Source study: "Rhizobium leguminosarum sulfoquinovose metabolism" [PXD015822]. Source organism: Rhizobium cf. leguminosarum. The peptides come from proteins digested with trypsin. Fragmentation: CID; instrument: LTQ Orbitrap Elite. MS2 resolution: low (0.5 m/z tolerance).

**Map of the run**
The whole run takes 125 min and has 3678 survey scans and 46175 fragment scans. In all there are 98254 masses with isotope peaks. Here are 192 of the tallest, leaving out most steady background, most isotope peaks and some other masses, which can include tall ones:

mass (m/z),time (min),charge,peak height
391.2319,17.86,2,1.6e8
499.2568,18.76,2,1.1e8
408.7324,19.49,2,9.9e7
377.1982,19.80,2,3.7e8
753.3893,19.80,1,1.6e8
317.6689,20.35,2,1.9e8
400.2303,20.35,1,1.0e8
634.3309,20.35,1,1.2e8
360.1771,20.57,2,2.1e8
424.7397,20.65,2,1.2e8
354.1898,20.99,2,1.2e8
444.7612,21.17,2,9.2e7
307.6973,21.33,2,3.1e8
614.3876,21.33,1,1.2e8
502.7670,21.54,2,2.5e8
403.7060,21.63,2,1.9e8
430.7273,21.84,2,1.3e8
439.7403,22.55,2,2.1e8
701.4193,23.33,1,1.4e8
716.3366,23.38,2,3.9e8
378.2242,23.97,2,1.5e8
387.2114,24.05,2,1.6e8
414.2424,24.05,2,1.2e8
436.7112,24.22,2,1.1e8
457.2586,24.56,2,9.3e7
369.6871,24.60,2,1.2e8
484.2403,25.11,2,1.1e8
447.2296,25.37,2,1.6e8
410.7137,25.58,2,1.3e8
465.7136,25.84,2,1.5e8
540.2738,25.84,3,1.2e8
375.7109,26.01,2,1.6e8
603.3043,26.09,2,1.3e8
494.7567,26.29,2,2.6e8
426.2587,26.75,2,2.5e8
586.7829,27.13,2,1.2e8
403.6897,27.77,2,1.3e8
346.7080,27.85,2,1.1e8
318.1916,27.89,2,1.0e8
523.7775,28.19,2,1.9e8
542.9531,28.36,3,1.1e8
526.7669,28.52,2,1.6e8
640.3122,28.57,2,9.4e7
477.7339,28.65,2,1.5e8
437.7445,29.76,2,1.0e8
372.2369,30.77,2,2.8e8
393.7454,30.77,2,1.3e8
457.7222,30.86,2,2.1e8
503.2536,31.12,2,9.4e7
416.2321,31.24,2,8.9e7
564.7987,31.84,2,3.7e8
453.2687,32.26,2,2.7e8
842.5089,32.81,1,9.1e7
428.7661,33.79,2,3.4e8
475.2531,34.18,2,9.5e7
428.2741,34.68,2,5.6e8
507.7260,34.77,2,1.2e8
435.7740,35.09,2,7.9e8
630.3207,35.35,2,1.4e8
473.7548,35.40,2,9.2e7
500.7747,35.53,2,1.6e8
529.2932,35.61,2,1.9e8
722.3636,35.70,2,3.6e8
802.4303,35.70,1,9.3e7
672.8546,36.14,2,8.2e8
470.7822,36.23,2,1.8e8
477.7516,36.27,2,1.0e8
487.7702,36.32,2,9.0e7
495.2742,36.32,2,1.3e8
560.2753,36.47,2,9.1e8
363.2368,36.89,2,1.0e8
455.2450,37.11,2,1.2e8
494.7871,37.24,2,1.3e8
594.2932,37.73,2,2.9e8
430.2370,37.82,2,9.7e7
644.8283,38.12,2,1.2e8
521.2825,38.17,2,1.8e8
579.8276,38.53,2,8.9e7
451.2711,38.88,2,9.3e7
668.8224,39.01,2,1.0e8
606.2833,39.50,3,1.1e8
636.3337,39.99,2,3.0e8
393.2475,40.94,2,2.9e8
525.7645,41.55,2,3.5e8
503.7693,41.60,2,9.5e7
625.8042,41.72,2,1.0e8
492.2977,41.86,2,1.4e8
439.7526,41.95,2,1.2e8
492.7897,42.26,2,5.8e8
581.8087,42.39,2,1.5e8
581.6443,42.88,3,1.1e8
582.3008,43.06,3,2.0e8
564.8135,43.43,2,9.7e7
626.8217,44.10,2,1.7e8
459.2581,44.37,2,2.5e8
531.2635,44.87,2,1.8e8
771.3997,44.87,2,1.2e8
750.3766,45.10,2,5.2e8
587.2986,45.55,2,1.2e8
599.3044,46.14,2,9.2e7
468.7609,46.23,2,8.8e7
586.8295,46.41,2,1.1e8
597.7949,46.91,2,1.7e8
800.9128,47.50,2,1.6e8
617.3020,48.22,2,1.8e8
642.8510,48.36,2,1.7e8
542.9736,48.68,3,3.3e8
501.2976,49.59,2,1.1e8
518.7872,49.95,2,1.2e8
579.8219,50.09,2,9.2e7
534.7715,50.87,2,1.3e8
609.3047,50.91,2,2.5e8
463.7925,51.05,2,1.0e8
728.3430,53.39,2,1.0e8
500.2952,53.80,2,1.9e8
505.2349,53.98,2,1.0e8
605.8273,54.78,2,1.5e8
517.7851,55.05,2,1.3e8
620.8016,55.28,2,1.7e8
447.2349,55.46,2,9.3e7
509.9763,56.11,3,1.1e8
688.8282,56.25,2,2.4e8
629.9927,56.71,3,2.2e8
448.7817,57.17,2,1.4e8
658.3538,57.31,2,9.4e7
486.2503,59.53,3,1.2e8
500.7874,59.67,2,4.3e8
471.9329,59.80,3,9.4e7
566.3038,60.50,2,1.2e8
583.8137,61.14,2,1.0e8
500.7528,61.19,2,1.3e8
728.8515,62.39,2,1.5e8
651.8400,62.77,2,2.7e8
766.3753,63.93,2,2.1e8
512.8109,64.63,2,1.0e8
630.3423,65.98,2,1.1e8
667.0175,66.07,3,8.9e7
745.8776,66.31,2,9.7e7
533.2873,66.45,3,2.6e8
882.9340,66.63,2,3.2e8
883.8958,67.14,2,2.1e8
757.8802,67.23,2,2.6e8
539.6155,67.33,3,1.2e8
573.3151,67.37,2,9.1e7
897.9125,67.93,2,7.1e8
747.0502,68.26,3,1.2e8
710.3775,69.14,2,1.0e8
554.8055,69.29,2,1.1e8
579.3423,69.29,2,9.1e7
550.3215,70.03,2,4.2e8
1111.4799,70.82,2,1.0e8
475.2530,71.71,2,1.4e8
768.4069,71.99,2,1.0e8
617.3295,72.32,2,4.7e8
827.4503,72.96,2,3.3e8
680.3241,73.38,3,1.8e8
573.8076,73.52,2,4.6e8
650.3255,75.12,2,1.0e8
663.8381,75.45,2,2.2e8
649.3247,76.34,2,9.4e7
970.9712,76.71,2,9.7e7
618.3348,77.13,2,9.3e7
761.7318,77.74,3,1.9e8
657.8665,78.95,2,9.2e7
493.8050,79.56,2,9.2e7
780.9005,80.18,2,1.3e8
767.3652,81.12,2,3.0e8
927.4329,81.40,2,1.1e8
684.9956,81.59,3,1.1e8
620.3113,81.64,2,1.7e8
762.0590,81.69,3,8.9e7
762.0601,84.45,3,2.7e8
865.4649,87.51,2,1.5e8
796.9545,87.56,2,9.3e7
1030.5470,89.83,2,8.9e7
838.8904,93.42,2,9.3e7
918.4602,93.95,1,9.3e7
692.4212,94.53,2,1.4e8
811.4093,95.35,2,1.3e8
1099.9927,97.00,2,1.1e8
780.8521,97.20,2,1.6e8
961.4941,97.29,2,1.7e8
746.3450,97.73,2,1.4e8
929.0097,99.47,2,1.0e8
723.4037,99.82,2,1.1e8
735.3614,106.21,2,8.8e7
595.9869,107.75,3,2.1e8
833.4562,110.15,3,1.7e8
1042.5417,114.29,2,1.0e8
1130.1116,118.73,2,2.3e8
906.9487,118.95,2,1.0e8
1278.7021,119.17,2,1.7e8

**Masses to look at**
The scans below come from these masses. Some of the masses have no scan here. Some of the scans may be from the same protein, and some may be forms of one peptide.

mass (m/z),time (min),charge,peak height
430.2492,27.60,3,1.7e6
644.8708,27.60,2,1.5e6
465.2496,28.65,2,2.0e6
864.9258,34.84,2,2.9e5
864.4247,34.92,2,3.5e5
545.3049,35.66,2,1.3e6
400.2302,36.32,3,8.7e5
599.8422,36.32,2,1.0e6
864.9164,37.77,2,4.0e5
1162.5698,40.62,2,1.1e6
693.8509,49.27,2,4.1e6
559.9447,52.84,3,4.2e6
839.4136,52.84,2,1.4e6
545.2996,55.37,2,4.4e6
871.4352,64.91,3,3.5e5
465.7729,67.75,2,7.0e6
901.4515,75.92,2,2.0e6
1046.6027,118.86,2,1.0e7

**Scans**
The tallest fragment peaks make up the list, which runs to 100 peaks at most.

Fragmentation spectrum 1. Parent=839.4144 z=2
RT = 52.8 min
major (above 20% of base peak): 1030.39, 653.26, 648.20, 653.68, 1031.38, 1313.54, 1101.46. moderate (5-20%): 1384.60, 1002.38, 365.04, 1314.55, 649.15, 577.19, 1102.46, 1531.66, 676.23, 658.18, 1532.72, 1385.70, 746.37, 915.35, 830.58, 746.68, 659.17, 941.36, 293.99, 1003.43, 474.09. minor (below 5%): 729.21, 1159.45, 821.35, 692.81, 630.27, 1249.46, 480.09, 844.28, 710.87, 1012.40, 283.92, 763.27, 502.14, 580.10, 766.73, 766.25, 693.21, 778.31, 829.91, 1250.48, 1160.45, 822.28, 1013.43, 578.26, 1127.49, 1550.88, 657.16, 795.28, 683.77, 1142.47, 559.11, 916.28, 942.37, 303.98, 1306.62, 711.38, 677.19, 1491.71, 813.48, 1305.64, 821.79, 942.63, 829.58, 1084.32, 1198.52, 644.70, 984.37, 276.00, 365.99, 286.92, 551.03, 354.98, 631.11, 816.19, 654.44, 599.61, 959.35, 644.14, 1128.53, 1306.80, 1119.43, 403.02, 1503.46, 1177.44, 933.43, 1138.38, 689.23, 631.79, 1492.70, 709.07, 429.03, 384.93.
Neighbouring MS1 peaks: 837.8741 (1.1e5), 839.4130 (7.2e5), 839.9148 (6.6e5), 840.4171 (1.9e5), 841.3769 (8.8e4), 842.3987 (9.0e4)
Proposed sequence: SVADFRPAADAPDAFK, confident, 99%
Source protein: a variant or close relative of LysM peptidoglycan-binding domain-containing protein (HLI17_06355, A0A7Y2R2F7, Rhizobium laguerreae)
Fragment ions:
| m/z | ion |
|---|---|
| 293.99 | y2 |
| 365.04 | y3 |
| 480.09 | y4 |
| 577.19 | y5 |
| 648.20 | y6 |
| 763.27 | y7 |
| 1002.38 | y10 |
| 1305.64 | y12 |
| 653.26 | y12(2+) |
| 710.87 | y13(2+) |
| 1491.71 | y14 |
| 746.37 | y14(2+) |
| 676.23 | b6 |
| 844.28 | b8 |
| 915.35 | b9 |
| 1030.39 | b10 |
| 1101.46 | b11 |
| 1198.52 | b12 |
| 1313.54 | b13 |
| 1384.60 | b14 |
| 1531.66 | b15 |
| 559.11 | y5-H2O |
| 630.27 | y6-H2O |
| 502.14 | b5-H2O |
| 658.18 | b6-H2O |
| 1012.40 | b10-H2O |
| 365.99 | y3 13C |
| 578.26 | y5 13C |
| 649.15 | y6 13C |
| 677.19 | b6 13C |
| 916.28 | b9 13C |
| 1003.43 | y10 13C |
| 1031.38 | b10 13C |
| 1102.46 | b11 13C |
| 1314.55 | b13 13C |
| 1385.70 | b14 13C |
| 1492.70 | y14 13C |
| 1532.72 | b15 13C |

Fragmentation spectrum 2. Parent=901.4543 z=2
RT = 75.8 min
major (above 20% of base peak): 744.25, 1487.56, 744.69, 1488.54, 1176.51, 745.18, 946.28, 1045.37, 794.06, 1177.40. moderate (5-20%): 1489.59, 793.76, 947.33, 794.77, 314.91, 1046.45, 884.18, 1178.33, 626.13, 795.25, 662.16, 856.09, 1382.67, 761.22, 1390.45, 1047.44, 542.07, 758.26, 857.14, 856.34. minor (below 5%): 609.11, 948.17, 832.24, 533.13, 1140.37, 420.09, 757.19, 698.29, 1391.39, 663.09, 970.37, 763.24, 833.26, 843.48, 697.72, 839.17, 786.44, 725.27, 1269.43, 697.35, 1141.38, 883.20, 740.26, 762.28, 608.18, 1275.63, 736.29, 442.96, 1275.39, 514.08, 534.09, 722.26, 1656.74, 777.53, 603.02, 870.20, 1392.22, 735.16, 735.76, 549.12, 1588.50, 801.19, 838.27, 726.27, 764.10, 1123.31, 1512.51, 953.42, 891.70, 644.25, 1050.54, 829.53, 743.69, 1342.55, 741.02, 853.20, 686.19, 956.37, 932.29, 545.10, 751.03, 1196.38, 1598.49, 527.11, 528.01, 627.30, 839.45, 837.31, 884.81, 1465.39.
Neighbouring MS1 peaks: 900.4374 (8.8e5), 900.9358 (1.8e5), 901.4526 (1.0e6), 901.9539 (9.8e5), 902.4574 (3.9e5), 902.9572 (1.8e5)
Proposed sequence: TNVPDVMVNAVEIEGSK, confident, 99%
Source protein: LysM peptidoglycan-binding domain-containing protein (HLI17_06355, A0A7Y2R2F7, Rhizobium laguerreae)
Fragment ions:
| m/z | ion |
|---|---|
| 420.09 | y4 |
| 533.13 | y5 |
| 662.16 | y6 |
| 761.22 | y7 |
| 832.24 | y8 |
| 946.28 | y9 |
| 1045.37 | y10 |
| 1176.51 | y11 |
| 1275.39 | y12 |
| 1390.45 | y13 |
| 1487.56 | y14 |
| 744.69 | y14(2+) |
| 794.06 | y15(2+) |
| 314.91 | b3 |
| 527.11 | b5 |
| 626.13 | b6 |
| 757.19 | b7 |
| 856.34 | b8 |
| 970.37 | b9 |
| 1140.37 | b11 |
| 1269.43 | b12 |
| 1382.67 | b13 |
| 644.25 | y6-H2O |
| 608.18 | b6-H2O |
| 609.11 | b6-NH3 |
| 740.26 | b7-NH3 |
| 838.27 | b8-H2O |
| 839.17 | b8-NH3 |
| 1123.31 | b11-NH3 |
| 627.30 | b6 13C |
| 663.09 | y6 13C |
| 762.28 | y7 13C |
| 947.33 | y9 13C |
| 1046.45 | y10 13C |
| 1141.38 | b11 13C |
| 1177.40 | y11 13C |
| 1391.39 | y13 13C |
| 1488.54 | y14 13C |

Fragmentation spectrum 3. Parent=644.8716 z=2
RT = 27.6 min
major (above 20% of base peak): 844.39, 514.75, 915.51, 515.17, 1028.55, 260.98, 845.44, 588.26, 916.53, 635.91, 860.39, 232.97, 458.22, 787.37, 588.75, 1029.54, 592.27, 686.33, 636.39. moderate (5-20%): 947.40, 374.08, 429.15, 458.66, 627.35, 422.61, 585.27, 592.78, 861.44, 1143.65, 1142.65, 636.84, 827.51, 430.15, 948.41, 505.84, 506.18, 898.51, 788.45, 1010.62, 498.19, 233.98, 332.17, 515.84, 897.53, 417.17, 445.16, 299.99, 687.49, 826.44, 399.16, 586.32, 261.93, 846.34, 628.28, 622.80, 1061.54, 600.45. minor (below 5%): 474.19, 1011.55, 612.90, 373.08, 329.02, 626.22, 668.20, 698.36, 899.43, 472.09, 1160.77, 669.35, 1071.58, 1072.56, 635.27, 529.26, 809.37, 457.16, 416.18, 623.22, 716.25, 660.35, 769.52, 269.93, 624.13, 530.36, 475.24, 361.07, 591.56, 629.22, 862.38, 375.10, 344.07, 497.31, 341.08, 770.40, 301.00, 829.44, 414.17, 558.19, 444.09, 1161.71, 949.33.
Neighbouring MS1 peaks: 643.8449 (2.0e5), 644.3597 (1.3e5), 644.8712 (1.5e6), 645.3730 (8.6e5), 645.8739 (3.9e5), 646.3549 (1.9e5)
Proposed sequence: IFIAGTTRPNAK, confident, 99%
Source protein: LysM peptidoglycan-binding domain-containing protein (HLI17_06355, A0A7Y2R2F7, Rhizobium laguerreae)
Fragment ions:
| m/z | ion |
|---|---|
| 332.17 | y3 |
| 429.15 | y4 |
| 585.27 | y5 |
| 686.33 | y6 |
| 787.37 | y7 |
| 844.39 | y8 |
| 422.61 | y8(2+) |
| 915.51 | y9 |
| 458.22 | y9(2+) |
| 1028.55 | y10 |
| 514.75 | y10(2+) |
| 588.26 | y11(2+) |
| 260.98 | b2 |
| 374.08 | b3 |
| 445.16 | b4 |
| 860.39 | b8 |
| 1071.58 | b10 |
| 1142.65 | b11 |
| 826.44 | y8-H2O |
| 232.97 | a2 |
| 417.17 | a4 |
| 474.19 | a5 |
| 635.91 | precursor-H2O(2+) |
| 375.10 | b3 13C |
| 586.32 | y5 13C |
| 687.49 | y6 13C |
| 788.45 | y7 13C |
| 845.44 | y8 13C |
| 861.44 | b8 13C |
| 916.53 | y9 13C |
| 1029.54 | y10 13C |

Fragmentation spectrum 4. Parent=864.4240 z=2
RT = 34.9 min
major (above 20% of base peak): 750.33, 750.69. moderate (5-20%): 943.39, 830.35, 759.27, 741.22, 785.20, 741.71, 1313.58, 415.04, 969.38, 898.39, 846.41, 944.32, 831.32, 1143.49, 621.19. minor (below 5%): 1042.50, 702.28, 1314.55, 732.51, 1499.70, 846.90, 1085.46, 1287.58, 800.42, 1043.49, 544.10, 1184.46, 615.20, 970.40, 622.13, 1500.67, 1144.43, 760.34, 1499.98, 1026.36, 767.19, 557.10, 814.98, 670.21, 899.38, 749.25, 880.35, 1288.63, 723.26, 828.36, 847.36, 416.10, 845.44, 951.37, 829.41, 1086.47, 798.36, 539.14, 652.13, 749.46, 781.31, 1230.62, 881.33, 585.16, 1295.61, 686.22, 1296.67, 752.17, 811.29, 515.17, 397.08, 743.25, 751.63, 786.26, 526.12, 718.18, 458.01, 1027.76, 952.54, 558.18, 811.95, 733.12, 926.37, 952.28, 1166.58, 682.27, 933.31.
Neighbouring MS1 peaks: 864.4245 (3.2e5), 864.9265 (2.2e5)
Proposed sequence: VEPDGSTVIAGSAEPNGK, confident, 99%
Source protein: LysM peptidoglycan-binding domain-containing protein (HLI17_06355, A0A7Y2R2F7, Rhizobium laguerreae)
Fragment ions:
| m/z | ion |
|---|---|
| 415.04 | y4 |
| 544.10 | y5 |
| 615.20 | y6 |
| 702.28 | y7 |
| 759.27 | y8 |
| 830.35 | y9 |
| 943.39 | y10 |
| 1042.50 | y11 |
| 1143.49 | y12 |
| 1287.58 | y14 |
| 1499.70 | y16 |
| 750.33 | y16(2+) |
| 814.98 | y17(2+) |
| 785.20 | b8 |
| 898.39 | b9 |
| 969.38 | b10 |
| 1026.36 | b11 |
| 1184.46 | b13 |
| 1313.58 | b14 |
| 767.19 | b8-H2O |
| 880.35 | b9-H2O |
| 557.10 | a6 |
| 1085.46 | a12 |
| 741.22 | y8-H2O or y16-H2O(2+) |
| 416.10 | y4 13C |
| 760.34 | y8 13C |
| 786.26 | b8 13C |
| 831.32 | y9 13C |
| 881.33 | b9-H2O 13C |
| 899.38 | b9 13C |
| 944.32 | y10 13C |
| 970.40 | b10 13C |
| 1043.49 | y11 13C |
| 1144.43 | y12 13C |
| 1288.63 | y14 13C |
| 1314.55 | b14 13C |

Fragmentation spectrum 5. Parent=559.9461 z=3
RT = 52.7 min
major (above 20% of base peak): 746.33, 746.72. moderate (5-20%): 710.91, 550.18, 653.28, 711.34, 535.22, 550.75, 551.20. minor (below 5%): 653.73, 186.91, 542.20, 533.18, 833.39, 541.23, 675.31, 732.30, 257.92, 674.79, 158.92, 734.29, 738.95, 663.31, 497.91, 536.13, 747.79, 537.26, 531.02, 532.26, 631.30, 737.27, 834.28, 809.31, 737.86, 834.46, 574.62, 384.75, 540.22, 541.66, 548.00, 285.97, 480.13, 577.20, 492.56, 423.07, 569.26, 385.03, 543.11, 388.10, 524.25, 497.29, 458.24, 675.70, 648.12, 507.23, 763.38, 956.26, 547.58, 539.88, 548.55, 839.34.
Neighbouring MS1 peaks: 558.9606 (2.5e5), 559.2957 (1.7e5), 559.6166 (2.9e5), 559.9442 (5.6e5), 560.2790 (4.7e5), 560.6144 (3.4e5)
The same neutral mass as scan 1, in a different charge state and at about the same time. The peaks in common include scan 1's y12(2+), y13(2+) and y14(2+).
Proposed sequence: SVADFRPAADAPDAFK, confident, 99%
Source protein: a variant or close relative of LysM peptidoglycan-binding domain-containing protein (HLI17_06355, A0A7Y2R2F7, Rhizobium laguerreae)
Fragment ions:
| m/z | ion |
|---|---|
| 653.28 | y12(2+) |
| 710.91 | y13(2+) |
| 746.33 | y14(2+) |
| 186.91 | b2 |
| 542.20 | b11-H2O(2+) |

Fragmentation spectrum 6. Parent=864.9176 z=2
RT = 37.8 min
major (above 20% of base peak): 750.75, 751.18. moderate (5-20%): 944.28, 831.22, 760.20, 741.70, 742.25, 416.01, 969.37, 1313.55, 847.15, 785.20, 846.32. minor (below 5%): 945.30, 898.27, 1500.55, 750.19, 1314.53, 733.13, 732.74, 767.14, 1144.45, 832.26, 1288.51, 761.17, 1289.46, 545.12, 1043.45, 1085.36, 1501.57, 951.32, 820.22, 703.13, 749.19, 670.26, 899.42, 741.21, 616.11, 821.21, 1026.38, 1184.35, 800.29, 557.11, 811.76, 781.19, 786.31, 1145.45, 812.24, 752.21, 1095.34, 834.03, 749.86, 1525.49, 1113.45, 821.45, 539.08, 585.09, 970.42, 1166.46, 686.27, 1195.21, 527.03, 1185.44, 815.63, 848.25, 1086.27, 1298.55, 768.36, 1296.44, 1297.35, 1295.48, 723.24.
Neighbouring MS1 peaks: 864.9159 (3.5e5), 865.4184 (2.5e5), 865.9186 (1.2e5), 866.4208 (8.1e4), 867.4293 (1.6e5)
Against scan 4, this peptide measures about 0.99 Da heavier. Shared peaks include that scan's b8, b9, b10, b14 and y16(2+).
Proposed sequence: VEPDGSTVIAGSAEPN[Deamidated]GK, probable, 95%
Source protein: LysM peptidoglycan-binding domain-containing protein (HLI17_06355, A0A7Y2R2F7, Rhizobium laguerreae)
Fragment ions:
| m/z | ion |
|---|---|
| 545.12 | y5 |
| 616.11 | y6 |
| 703.13 | y7 |
| 760.20 | y8 |
| 831.22 | y9 |
| 944.28 | y10 |
| 1043.45 | y11 |
| 1144.45 | y12 |
| 1288.51 | y14 |
| 1500.55 | y16 |
| 750.75 | y16(2+) |
| 785.20 | b8 |
| 898.27 | b9 |
| 969.37 | b10 |
| 1313.55 | b14 |
| 741.70 | y16-H2O(2+) |
| 767.14 | b8-H2O |
| 951.32 | b10-H2O |
| 1085.36 | a12 |
| 761.17 | y8 13C |
| 786.31 | b8 13C |
| 832.26 | y9 13C |
| 899.42 | b9 13C |
| 945.30 | y10 13C |
| 970.42 | b10 13C |
| 1145.45 | y12 13C |
| 1289.46 | y14 13C |
| 1314.53 | b14 13C |
| 1501.57 | y16 13C |

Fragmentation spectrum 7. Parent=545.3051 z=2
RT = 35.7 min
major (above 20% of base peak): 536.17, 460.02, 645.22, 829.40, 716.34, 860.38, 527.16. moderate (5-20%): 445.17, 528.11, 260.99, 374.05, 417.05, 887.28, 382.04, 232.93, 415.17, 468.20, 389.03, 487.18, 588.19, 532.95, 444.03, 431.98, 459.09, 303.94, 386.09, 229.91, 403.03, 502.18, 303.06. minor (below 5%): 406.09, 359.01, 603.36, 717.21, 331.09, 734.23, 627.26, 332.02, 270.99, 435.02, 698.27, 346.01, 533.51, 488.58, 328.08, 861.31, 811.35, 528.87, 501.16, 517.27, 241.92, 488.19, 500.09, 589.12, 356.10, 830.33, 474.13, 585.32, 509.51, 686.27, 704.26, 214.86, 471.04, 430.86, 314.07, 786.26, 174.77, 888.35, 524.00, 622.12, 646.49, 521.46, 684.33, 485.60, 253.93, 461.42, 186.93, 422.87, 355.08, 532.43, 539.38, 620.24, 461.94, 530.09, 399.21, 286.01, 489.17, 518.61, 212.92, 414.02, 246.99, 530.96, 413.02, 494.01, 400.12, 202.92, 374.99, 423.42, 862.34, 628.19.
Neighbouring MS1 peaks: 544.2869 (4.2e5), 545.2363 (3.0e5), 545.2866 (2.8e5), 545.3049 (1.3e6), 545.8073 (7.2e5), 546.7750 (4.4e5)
Against scan 3, this peptide measures about 199.13 Da lighter. The peaks in common include scan 3's b2, b3, b4 and b8. Shifted by that mass: scan 3's y4 to 229.91 (y2 here), y5 to 386.09 (y3 here), y6 to 487.18 (y4 here), y7 to 588.19 (y5 here), y8 to 645.22 (y6 here).
Proposed sequence: IFIAGTTRPN, confident, 99%
Source protein: LysM peptidoglycan-binding domain-containing protein (HLI17_06355, A0A7Y2R2F7, Rhizobium laguerreae)
Fragment ions:
| m/z | ion |
|---|---|
| 229.91 | y2 |
| 386.09 | y3 |
| 487.18 | y4 |
| 588.19 | y5 |
| 645.22 | y6 |
| 716.34 | y7 |
| 829.40 | y8 |
| 415.17 | y8(2+) |
| 260.99 | b2 |
| 374.05 | b3 |
| 445.17 | b4 |
| 502.18 | b5 |
| 603.36 | b6 |
| 704.26 | b7 |
| 860.38 | b8 |
| 627.26 | y6-H2O |
| 698.27 | y7-H2O |
| 811.35 | y8-H2O |
| 356.10 | b3-H2O |
| 585.32 | b6-H2O |
| 686.27 | b7-H2O |
| 232.93 | a2 |
| 536.17 | precursor-H2O(2+) |
| 374.99 | b3 13C |
| 488.19 | y4 13C |
| 589.12 | y5 13C |
| 717.21 | y7 13C |
| 830.33 | y8 13C |
| 861.31 | b8 13C |

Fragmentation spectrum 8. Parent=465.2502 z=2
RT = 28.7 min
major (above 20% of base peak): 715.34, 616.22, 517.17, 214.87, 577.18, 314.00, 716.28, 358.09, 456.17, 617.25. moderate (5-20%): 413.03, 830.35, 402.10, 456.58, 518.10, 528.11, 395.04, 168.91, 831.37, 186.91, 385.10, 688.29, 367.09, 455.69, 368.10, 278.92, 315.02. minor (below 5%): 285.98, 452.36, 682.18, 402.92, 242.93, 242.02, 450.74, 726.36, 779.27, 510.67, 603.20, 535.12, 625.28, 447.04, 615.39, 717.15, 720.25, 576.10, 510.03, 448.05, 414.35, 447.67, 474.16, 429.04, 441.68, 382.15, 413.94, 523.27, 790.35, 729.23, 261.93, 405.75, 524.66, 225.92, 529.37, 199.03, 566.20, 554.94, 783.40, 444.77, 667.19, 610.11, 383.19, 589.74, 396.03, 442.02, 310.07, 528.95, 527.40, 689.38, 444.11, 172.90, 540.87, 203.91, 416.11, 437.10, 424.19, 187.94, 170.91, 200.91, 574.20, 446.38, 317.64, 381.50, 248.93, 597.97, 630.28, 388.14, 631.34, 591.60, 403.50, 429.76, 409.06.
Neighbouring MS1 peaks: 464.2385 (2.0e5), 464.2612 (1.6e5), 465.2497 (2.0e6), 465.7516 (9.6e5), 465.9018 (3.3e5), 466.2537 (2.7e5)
Proposed sequence: VDVVDPTGK, confident, 99%
Source protein: LysM peptidoglycan-binding domain-containing protein (HLI17_06355, A0A7Y2R2F7, Rhizobium laguerreae)
Fragment ions:
| m/z | ion |
|---|---|
| 402.10 | y4 |
| 517.17 | y5 |
| 616.22 | y6 |
| 715.34 | y7 |
| 358.09 | y7(2+) |
| 830.35 | y8 |
| 214.87 | b2 |
| 314.00 | b3 |
| 413.03 | b4 |
| 528.11 | b5 |
| 625.28 | b6 |
| 726.36 | b7 |
| 395.04 | b4-H2O |
| 285.98 | a3 |
| 186.91 | a2 or y2-NH3 |
| 385.10 | y4-NH3 or a4 |
| 456.17 | precursor-H2O(2+) |
| 396.03 | b4-H2O 13C |
| 402.92 | y4 13C |
| 413.94 | b4 13C |
| 518.10 | y5 13C |
| 528.95 | b5 13C |
| 617.25 | y6 13C |
| 716.28 | y7 13C |
| 831.37 | y8 13C |

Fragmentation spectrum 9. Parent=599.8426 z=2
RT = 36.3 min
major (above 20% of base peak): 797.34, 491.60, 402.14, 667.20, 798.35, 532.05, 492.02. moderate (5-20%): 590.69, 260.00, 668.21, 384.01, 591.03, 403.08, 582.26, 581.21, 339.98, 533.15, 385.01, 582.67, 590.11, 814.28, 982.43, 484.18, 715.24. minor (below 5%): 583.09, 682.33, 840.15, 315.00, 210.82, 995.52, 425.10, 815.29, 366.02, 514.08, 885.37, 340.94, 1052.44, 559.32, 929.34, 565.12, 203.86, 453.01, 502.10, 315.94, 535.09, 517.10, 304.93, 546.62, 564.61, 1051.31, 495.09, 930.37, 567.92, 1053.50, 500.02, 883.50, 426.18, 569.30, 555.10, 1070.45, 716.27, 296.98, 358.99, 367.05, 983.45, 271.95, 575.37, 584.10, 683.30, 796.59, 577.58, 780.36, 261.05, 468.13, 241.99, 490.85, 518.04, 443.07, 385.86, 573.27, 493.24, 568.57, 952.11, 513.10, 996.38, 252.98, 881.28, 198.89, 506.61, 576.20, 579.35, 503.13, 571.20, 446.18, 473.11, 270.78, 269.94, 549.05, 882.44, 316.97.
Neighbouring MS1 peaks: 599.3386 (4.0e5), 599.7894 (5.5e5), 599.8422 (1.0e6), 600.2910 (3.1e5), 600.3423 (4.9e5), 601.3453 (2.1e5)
Compared with scan 8, this peptide measures about 269.18 Da heavier. Recurring here: that scan's y4, y5 and y7. Shifted by that mass: that scan's b2 to 484.18 (b4 here), b4 to 682.33 (b6 here), b5 to 797.34 (b7 here), b7 to 995.52 (b9 here).
Proposed sequence: IRVDVVDPTGK, confident, 99%
Source protein: LysM peptidoglycan-binding domain-containing protein (HLI17_06355, A0A7Y2R2F7, Rhizobium laguerreae)
Fragment ions:
| m/z | ion |
|---|---|
| 402.14 | y4 |
| 517.10 | y5 |
| 715.24 | y7 |
| 929.34 | y9 |
| 484.18 | b4 |
| 682.33 | b6 |
| 797.34 | b7 |
| 995.52 | b9 |
| 1052.44 | b10 |
| 590.69 | precursor-H2O(2+) |
| 403.08 | y4 13C |
| 683.30 | b6 13C |
| 716.27 | y7 13C |
| 798.35 | b7 13C |
| 996.38 | b9 13C |
| 1053.50 | b10 13C |

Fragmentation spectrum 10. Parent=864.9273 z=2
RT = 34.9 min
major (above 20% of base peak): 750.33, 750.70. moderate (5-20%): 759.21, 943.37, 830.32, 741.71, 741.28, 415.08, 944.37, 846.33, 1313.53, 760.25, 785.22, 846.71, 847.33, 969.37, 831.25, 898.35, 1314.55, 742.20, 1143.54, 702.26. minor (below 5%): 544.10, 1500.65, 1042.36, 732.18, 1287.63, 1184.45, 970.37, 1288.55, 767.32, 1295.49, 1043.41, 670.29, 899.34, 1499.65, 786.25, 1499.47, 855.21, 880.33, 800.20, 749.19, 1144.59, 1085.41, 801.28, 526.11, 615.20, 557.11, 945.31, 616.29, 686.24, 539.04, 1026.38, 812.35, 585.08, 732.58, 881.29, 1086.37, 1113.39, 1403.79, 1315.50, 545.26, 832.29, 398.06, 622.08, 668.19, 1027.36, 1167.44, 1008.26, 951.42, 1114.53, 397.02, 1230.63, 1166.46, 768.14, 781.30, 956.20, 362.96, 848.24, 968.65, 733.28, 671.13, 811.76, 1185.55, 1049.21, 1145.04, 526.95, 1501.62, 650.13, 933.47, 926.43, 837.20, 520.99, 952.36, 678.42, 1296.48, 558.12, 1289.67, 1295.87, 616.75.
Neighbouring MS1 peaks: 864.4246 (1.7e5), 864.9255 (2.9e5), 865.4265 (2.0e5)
Proposed sequence: VEPDGSTVIAGSAEPNGK selected as M+1, confident, 99%
Source protein: LysM peptidoglycan-binding domain-containing protein (HLI17_06355, A0A7Y2R2F7, Rhizobium laguerreae)
Fragment ions:
| m/z | ion |
|---|---|
| 415.08 | y4 |
| 544.10 | y5 |
| 615.20 | y6 |
| 702.26 | y7 |
| 759.21 | y8 |
| 830.32 | y9 |
| 943.37 | y10 |
| 1042.36 | y11 |
| 1143.54 | y12 |
| 1287.63 | y14 |
| 1499.65 | y16 |
| 750.33 | y16(2+) |
| 686.24 | b7 |
| 785.22 | b8 |
| 898.35 | b9 |
| 969.37 | b10 |
| 1026.38 | b11 |
| 1184.45 | b13 |
| 1313.53 | b14 |
| 526.11 | y5-H2O |
| 812.35 | y9-H2O |
| 767.32 | b8-H2O |
| 880.33 | b9-H2O |
| 1295.49 | b14-H2O |
| 557.11 | a6 |
| 1085.41 | a12 |
| 741.28 | y8-H2O or y16-H2O(2+) |
| 545.26 | y5 13C |
| 760.25 | y8 13C |
| 768.14 | b8-H2O 13C |
| 786.25 | b8 13C |
| 831.25 | y9 13C |
| 881.29 | b9-H2O 13C |
| 899.34 | b9 13C |
| 944.37 | y10 13C |
| 970.37 | b10 13C |
| 1027.36 | b11 13C |
| 1043.41 | y11 13C |
| 1144.59 | y12 13C |
| 1185.55 | b13 13C |
| 1288.55 | y14 13C |
| 1314.55 | b14 13C |

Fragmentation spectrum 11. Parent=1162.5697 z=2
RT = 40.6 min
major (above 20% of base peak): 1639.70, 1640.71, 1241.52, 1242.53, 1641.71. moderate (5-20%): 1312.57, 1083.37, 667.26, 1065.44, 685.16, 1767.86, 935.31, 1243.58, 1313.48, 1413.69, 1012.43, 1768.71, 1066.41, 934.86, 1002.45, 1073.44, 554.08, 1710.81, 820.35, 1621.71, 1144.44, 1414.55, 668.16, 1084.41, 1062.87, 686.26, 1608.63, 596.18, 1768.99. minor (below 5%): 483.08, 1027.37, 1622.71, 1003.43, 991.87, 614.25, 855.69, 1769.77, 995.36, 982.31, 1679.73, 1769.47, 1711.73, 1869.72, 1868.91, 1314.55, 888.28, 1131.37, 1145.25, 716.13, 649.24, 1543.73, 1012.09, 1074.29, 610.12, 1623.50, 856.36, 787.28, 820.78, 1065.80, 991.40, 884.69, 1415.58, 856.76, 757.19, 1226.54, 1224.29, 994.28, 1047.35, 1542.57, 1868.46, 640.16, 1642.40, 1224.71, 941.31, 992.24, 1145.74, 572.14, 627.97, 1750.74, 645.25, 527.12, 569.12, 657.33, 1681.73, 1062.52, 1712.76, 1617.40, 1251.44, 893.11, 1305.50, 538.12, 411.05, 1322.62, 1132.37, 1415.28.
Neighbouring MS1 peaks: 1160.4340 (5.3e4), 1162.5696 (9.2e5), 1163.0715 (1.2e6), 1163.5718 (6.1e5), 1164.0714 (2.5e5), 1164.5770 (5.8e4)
Proposed sequence: AEAALTGAPETAPAANTAAENTGPK, confident, 99%
Source protein: LysM peptidoglycan-binding domain-containing protein (HLI17_06355, A0A7Y2R2F7, Rhizobium laguerreae)
Fragment ions:
| m/z | ion |
|---|---|
| 645.25 | y6 |
| 787.28 | y8 |
| 888.28 | y9 |
| 1002.45 | y10 |
| 1073.44 | y11 |
| 1144.44 | y12 |
| 1241.52 | y13 |
| 1312.57 | y14 |
| 1413.69 | y15 |
| 1542.57 | y16 |
| 1639.70 | y17 |
| 820.35 | y17(2+) |
| 1710.81 | y18 |
| 1767.86 | y19 |
| 1868.91 | y20 |
| 935.31 | y20(2+) |
| 991.40 | y21(2+) |
| 1062.52 | y23(2+) |
| 614.25 | b7 |
| 685.16 | b8 |
| 1012.43 | b11 |
| 1083.37 | b12 |
| 1322.62 | b15 |
| 1608.63 | b18 |
| 1679.73 | b19 |
| 1621.71 | y17-H2O |
| 1750.74 | y19-NH3 |
| 596.18 | b7-H2O |
| 667.26 | b8-H2O |
| 1065.44 | b12-H2O |
| 668.16 | b8-H2O 13C |
| 686.26 | b8 13C |
| 1003.43 | y10 13C |
| 1074.29 | y11 13C |
| 1084.41 | b12 13C |
| 1145.25 | y12 13C |
| 1242.53 | y13 13C |
| 1313.48 | y14 13C |
| 1414.55 | y15 13C |
| 1640.71 | y17 13C |
| 1711.73 | y18 13C |
| 1768.71 | y19 13C |
| 1869.72 | y20 13C |

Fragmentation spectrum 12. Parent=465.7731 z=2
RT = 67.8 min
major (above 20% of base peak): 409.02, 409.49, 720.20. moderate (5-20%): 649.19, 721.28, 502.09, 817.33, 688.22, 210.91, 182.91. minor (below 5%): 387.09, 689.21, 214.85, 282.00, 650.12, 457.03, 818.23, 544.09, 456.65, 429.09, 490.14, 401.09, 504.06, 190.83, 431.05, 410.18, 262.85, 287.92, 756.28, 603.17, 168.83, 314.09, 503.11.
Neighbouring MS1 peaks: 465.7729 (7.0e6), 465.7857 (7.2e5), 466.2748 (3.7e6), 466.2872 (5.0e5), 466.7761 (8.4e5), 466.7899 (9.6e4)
Proposed sequence: LPAFDVLR, confident, 99%
Source protein: LysM peptidoglycan-binding domain-containing protein (HLI17_06355, A0A7Y2R2F7, Rhizobium laguerreae)
Fragment ions:
| m/z | ion |
|---|---|
| 387.09 | y3 |
| 502.09 | y4 |
| 649.19 | y5 |
| 720.20 | y6 |
| 817.33 | y7 |
| 409.02 | y7(2+) |
| 210.91 | b2 |
| 282.00 | b3 |
| 429.09 | b4 |
| 544.09 | b5 |
| 756.28 | b7 |
| 182.91 | a2 |
| 456.65 | precursor-H2O(2+) |
| 503.11 | y4 13C |
| 650.12 | y5 13C |
| 721.28 | y6 13C |
| 818.23 | y7 13C |

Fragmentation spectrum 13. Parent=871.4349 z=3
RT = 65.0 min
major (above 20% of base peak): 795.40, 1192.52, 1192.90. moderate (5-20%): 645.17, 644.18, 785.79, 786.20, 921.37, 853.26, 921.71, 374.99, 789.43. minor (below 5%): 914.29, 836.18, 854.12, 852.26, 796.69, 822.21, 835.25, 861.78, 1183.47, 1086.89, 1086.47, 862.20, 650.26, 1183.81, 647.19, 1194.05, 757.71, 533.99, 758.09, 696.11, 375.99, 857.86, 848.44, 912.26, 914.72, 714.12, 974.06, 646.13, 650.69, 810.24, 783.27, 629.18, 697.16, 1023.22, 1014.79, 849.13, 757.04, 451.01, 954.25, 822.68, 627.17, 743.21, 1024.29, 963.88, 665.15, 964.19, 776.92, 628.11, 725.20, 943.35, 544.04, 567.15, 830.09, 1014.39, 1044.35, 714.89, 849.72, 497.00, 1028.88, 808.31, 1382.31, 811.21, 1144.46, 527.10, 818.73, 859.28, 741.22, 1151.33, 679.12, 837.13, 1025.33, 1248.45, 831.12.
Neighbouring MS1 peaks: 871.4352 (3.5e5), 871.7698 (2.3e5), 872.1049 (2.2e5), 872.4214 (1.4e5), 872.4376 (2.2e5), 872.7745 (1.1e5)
Proposed sequence: VEPDGSTVIAGSAEPN[Deamidated]GKLEVLDGEK, likely, 80%
Source protein: LysM peptidoglycan-binding domain-containing protein (HLI17_06355, A0A7Y2R2F7, Rhizobium laguerreae), if the peptide is right
Fragment ions:
| m/z | ion |
|---|---|
| 789.43 | y7 |
| 650.26 | y12(2+) |
| 1086.89 | y22(2+) |
| 1192.52 | y24(2+) |
| 795.40 | y24(3+) |
| 1183.81 | y24-H2O(2+) |
| 785.79 | y15-NH3(2+) or b8 |

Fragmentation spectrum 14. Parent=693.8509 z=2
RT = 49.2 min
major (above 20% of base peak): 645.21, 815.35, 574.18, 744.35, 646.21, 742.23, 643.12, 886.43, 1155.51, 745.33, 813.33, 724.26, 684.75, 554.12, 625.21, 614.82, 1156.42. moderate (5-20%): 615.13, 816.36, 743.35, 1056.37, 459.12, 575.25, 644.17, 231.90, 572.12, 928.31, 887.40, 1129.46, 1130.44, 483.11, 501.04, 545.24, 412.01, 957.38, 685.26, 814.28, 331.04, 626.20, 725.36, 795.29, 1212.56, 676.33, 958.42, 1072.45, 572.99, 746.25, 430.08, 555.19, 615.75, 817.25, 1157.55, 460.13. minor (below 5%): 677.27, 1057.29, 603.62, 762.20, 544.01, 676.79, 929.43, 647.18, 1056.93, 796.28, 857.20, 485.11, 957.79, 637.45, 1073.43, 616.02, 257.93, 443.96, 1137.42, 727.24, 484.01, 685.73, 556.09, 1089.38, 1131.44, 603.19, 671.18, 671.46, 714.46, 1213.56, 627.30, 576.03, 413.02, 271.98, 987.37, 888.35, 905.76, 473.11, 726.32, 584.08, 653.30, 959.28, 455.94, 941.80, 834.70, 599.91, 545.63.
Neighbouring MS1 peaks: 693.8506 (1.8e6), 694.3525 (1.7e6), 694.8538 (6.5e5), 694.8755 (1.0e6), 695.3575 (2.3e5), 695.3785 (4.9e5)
Proposed sequence: SAVGDAAAVADQVGR, confident, 99%
Source protein: LysM peptidoglycan-binding domain-containing protein (HLI17_06355, A0A7Y2R2F7, Rhizobium laguerreae)
Fragment ions:
| m/z | ion |
|---|---|
| 231.90 | y2 |
| 331.04 | y3 |
| 459.12 | y4 |
| 574.18 | y5 |
| 645.21 | y6 |
| 744.35 | y7 |
| 815.35 | y8 |
| 886.43 | y9 |
| 957.38 | y10 |
| 1072.45 | y11 |
| 1129.46 | y12 |
| 614.82 | y13(2+) |
| 430.08 | b5 |
| 501.04 | b6 |
| 572.12 | b7 |
| 643.12 | b8 |
| 742.23 | b9 |
| 813.33 | b10 |
| 928.31 | b11 |
| 1056.37 | b12 |
| 1155.51 | b13 |
| 1212.56 | b14 |
| 727.24 | y7-NH3 |
| 412.01 | b5-H2O |
| 483.11 | b6-H2O |
| 554.12 | b7-H2O |
| 625.21 | b8-H2O |
| 724.26 | b9-H2O |
| 795.29 | b10-H2O |
| 1137.42 | b13-H2O |
| 473.11 | a6 |
| 684.75 | precursor-H2O(2+) |
| 413.02 | b5-H2O 13C |
| 460.13 | y4 13C |
| 484.01 | b6-H2O 13C |
| 555.19 | b7-H2O 13C |
| 572.99 | b7 13C |
| 575.25 | y5 13C |
| 626.20 | b8-H2O 13C |
| 644.17 | b8 13C |
| 646.21 | y6 13C |
| 725.36 | b9-H2O 13C |
| 743.35 | b9 13C |
| 745.33 | y7 13C |
| 796.28 | b10-H2O 13C |
| 814.28 | b10 13C |
| 816.36 | y8 13C |
| 887.40 | y9 13C |
| 929.43 | b11 13C |
| 1073.43 | y11 13C |
| 1156.42 | b13 13C |
| 1213.56 | b14 13C |

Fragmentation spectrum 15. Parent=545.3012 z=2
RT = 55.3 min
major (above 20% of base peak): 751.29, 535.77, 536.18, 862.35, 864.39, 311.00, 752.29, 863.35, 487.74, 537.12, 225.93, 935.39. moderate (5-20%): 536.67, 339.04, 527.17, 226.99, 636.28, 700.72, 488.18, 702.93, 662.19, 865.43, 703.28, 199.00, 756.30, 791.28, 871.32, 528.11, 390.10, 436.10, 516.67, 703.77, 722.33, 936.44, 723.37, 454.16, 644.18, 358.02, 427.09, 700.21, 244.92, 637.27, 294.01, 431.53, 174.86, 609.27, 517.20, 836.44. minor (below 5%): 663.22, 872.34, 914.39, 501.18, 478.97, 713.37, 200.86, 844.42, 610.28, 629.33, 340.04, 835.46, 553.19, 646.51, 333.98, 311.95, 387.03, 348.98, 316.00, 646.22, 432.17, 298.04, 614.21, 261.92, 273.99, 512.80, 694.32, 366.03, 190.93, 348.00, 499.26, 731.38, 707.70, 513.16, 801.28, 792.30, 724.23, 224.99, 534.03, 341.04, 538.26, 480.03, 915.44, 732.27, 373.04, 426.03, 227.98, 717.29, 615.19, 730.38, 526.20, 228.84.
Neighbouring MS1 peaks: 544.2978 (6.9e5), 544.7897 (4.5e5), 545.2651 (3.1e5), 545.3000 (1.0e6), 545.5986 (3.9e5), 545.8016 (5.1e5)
Proposed sequence: GPAIDVFTAAK, confident, 99%
Source protein: LysM peptidoglycan-binding domain-containing protein (HLI17_06355, A0A7Y2R2F7, Rhizobium laguerreae)
Fragment ions:
| m/z | ion |
|---|---|
| 390.10 | y4 |
| 636.28 | y6 |
| 751.29 | y7 |
| 864.39 | y8 |
| 935.39 | y9 |
| 225.93 | b3 |
| 339.04 | b4 |
| 454.16 | b5 |
| 553.19 | b6 |
| 700.21 | b7 |
| 801.28 | b8 |
| 436.10 | b5-H2O |
| 311.00 | a4 |
| 536.18 | precursor-H2O(2+) |
| 637.27 | y6 13C |
| 752.29 | y7 13C |
| 865.43 | y8 13C |
| 936.44 | y9 13C |

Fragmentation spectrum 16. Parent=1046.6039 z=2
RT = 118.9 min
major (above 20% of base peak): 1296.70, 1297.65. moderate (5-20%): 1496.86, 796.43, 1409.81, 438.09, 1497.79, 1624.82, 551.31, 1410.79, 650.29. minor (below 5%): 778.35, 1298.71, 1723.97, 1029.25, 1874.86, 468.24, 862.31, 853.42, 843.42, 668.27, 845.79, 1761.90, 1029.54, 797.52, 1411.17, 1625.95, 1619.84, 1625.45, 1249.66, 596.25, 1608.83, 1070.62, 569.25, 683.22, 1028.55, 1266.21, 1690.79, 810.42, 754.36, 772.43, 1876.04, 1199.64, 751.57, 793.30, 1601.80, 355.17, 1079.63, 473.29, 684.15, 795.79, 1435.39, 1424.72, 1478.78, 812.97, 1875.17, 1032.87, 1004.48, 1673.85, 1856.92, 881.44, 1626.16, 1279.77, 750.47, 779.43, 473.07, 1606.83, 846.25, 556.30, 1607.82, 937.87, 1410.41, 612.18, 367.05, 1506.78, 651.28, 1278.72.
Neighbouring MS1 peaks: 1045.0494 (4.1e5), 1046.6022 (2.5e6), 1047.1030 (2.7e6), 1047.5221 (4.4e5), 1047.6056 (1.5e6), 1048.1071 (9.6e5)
Proposed sequence: ALAIVQSLPENIADALAAIAK, confident, 99%
Source protein: LysM peptidoglycan-binding domain-containing protein (HLI17_06355, A0A7Y2R2F7, Rhizobium laguerreae)
Fragment ions:
| m/z | ion |
|---|---|
| 473.29 | y5 |
| 772.43 | y8 |
| 843.42 | y9 |
| 1296.70 | y13 |
| 1409.81 | y14 |
| 1496.86 | y15 |
| 1624.82 | y16 |
| 1723.97 | y17 |
| 862.31 | y17(2+) |
| 468.24 | b5 |
| 796.43 | b8 |
| 1249.66 | b12 |
| 1506.78 | b15 |
| 1619.84 | b16 |
| 1761.90 | b18 |
| 1874.86 | b19 |
| 853.42 | y17-H2O(2+) |
| 778.35 | b8-H2O |
| 797.52 | b8 13C |
| 1297.65 | y13 13C |
| 1497.79 | y15 13C |

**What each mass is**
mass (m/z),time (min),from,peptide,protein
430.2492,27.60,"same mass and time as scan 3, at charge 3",IFIAGTTRPNAK,LysM peptidoglycan-binding domain-containing protein (A0A7Y2R2F7)
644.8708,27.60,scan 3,IFIAGTTRPNAK,LysM peptidoglycan-binding domain-containing protein (A0A7Y2R2F7)
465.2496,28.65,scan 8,VDVVDPTGK,LysM peptidoglycan-binding domain-containing protein (A0A7Y2R2F7)
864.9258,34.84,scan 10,VEPDGSTVIAGSAEPNGK selected as M+1,LysM peptidoglycan-binding domain-containing protein (A0A7Y2R2F7)
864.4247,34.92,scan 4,VEPDGSTVIAGSAEPNGK,LysM peptidoglycan-binding domain-containing protein (A0A7Y2R2F7)
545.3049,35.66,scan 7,IFIAGTTRPN,LysM peptidoglycan-binding domain-containing protein (A0A7Y2R2F7)
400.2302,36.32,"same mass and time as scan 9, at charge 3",IRVDVVDPTGK,LysM peptidoglycan-binding domain-containing protein (A0A7Y2R2F7)
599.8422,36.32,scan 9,IRVDVVDPTGK,LysM peptidoglycan-binding domain-containing protein (A0A7Y2R2F7)
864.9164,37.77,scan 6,VEPDGSTVIAGSAEPN[Deamidated]GK,LysM peptidoglycan-binding domain-containing protein (A0A7Y2R2F7)
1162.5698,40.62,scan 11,AEAALTGAPETAPAANTAAENTGPK,LysM peptidoglycan-binding domain-containing protein (A0A7Y2R2F7)
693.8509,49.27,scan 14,SAVGDAAAVADQVGR,LysM peptidoglycan-binding domain-containing protein (A0A7Y2R2F7)
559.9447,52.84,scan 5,SVADFRPAADAPDAFK,a variant or close relative of LysM peptidoglycan-binding domain-containing protein (A0A7Y2R2F7)
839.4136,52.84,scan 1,SVADFRPAADAPDAFK,a variant or close relative of LysM peptidoglycan-binding domain-containing protein (A0A7Y2R2F7)
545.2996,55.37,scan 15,GPAIDVFTAAK,LysM peptidoglycan-binding domain-containing protein (A0A7Y2R2F7)
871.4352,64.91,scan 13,VEPDGSTVIAGSAEPN[Deamidated]GKLEVLDGEK (uncertain),"LysM peptidoglycan-binding domain-containing protein (A0A7Y2R2F7), if the peptide is right"
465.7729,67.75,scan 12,LPAFDVLR,LysM peptidoglycan-binding domain-containing protein (A0A7Y2R2F7)
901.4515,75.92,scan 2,TNVPDVMVNAVEIEGSK,LysM peptidoglycan-binding domain-containing protein (A0A7Y2R2F7)
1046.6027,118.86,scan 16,ALAIVQSLPENIADALAAIAK,LysM peptidoglycan-binding domain-containing protein (A0A7Y2R2F7)

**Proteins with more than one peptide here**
- Scans 1, 2, 3, 4, 5, 6, 7, 8, 9, 10, 11, 12, 14, 15 and 16: 12 peptides of LysM peptidoglycan-binding domain-containing protein (HLI17_06355, A0A7Y2R2F7, Rhizobium laguerreae) or of its close relatives. Scan 13 may belong here too.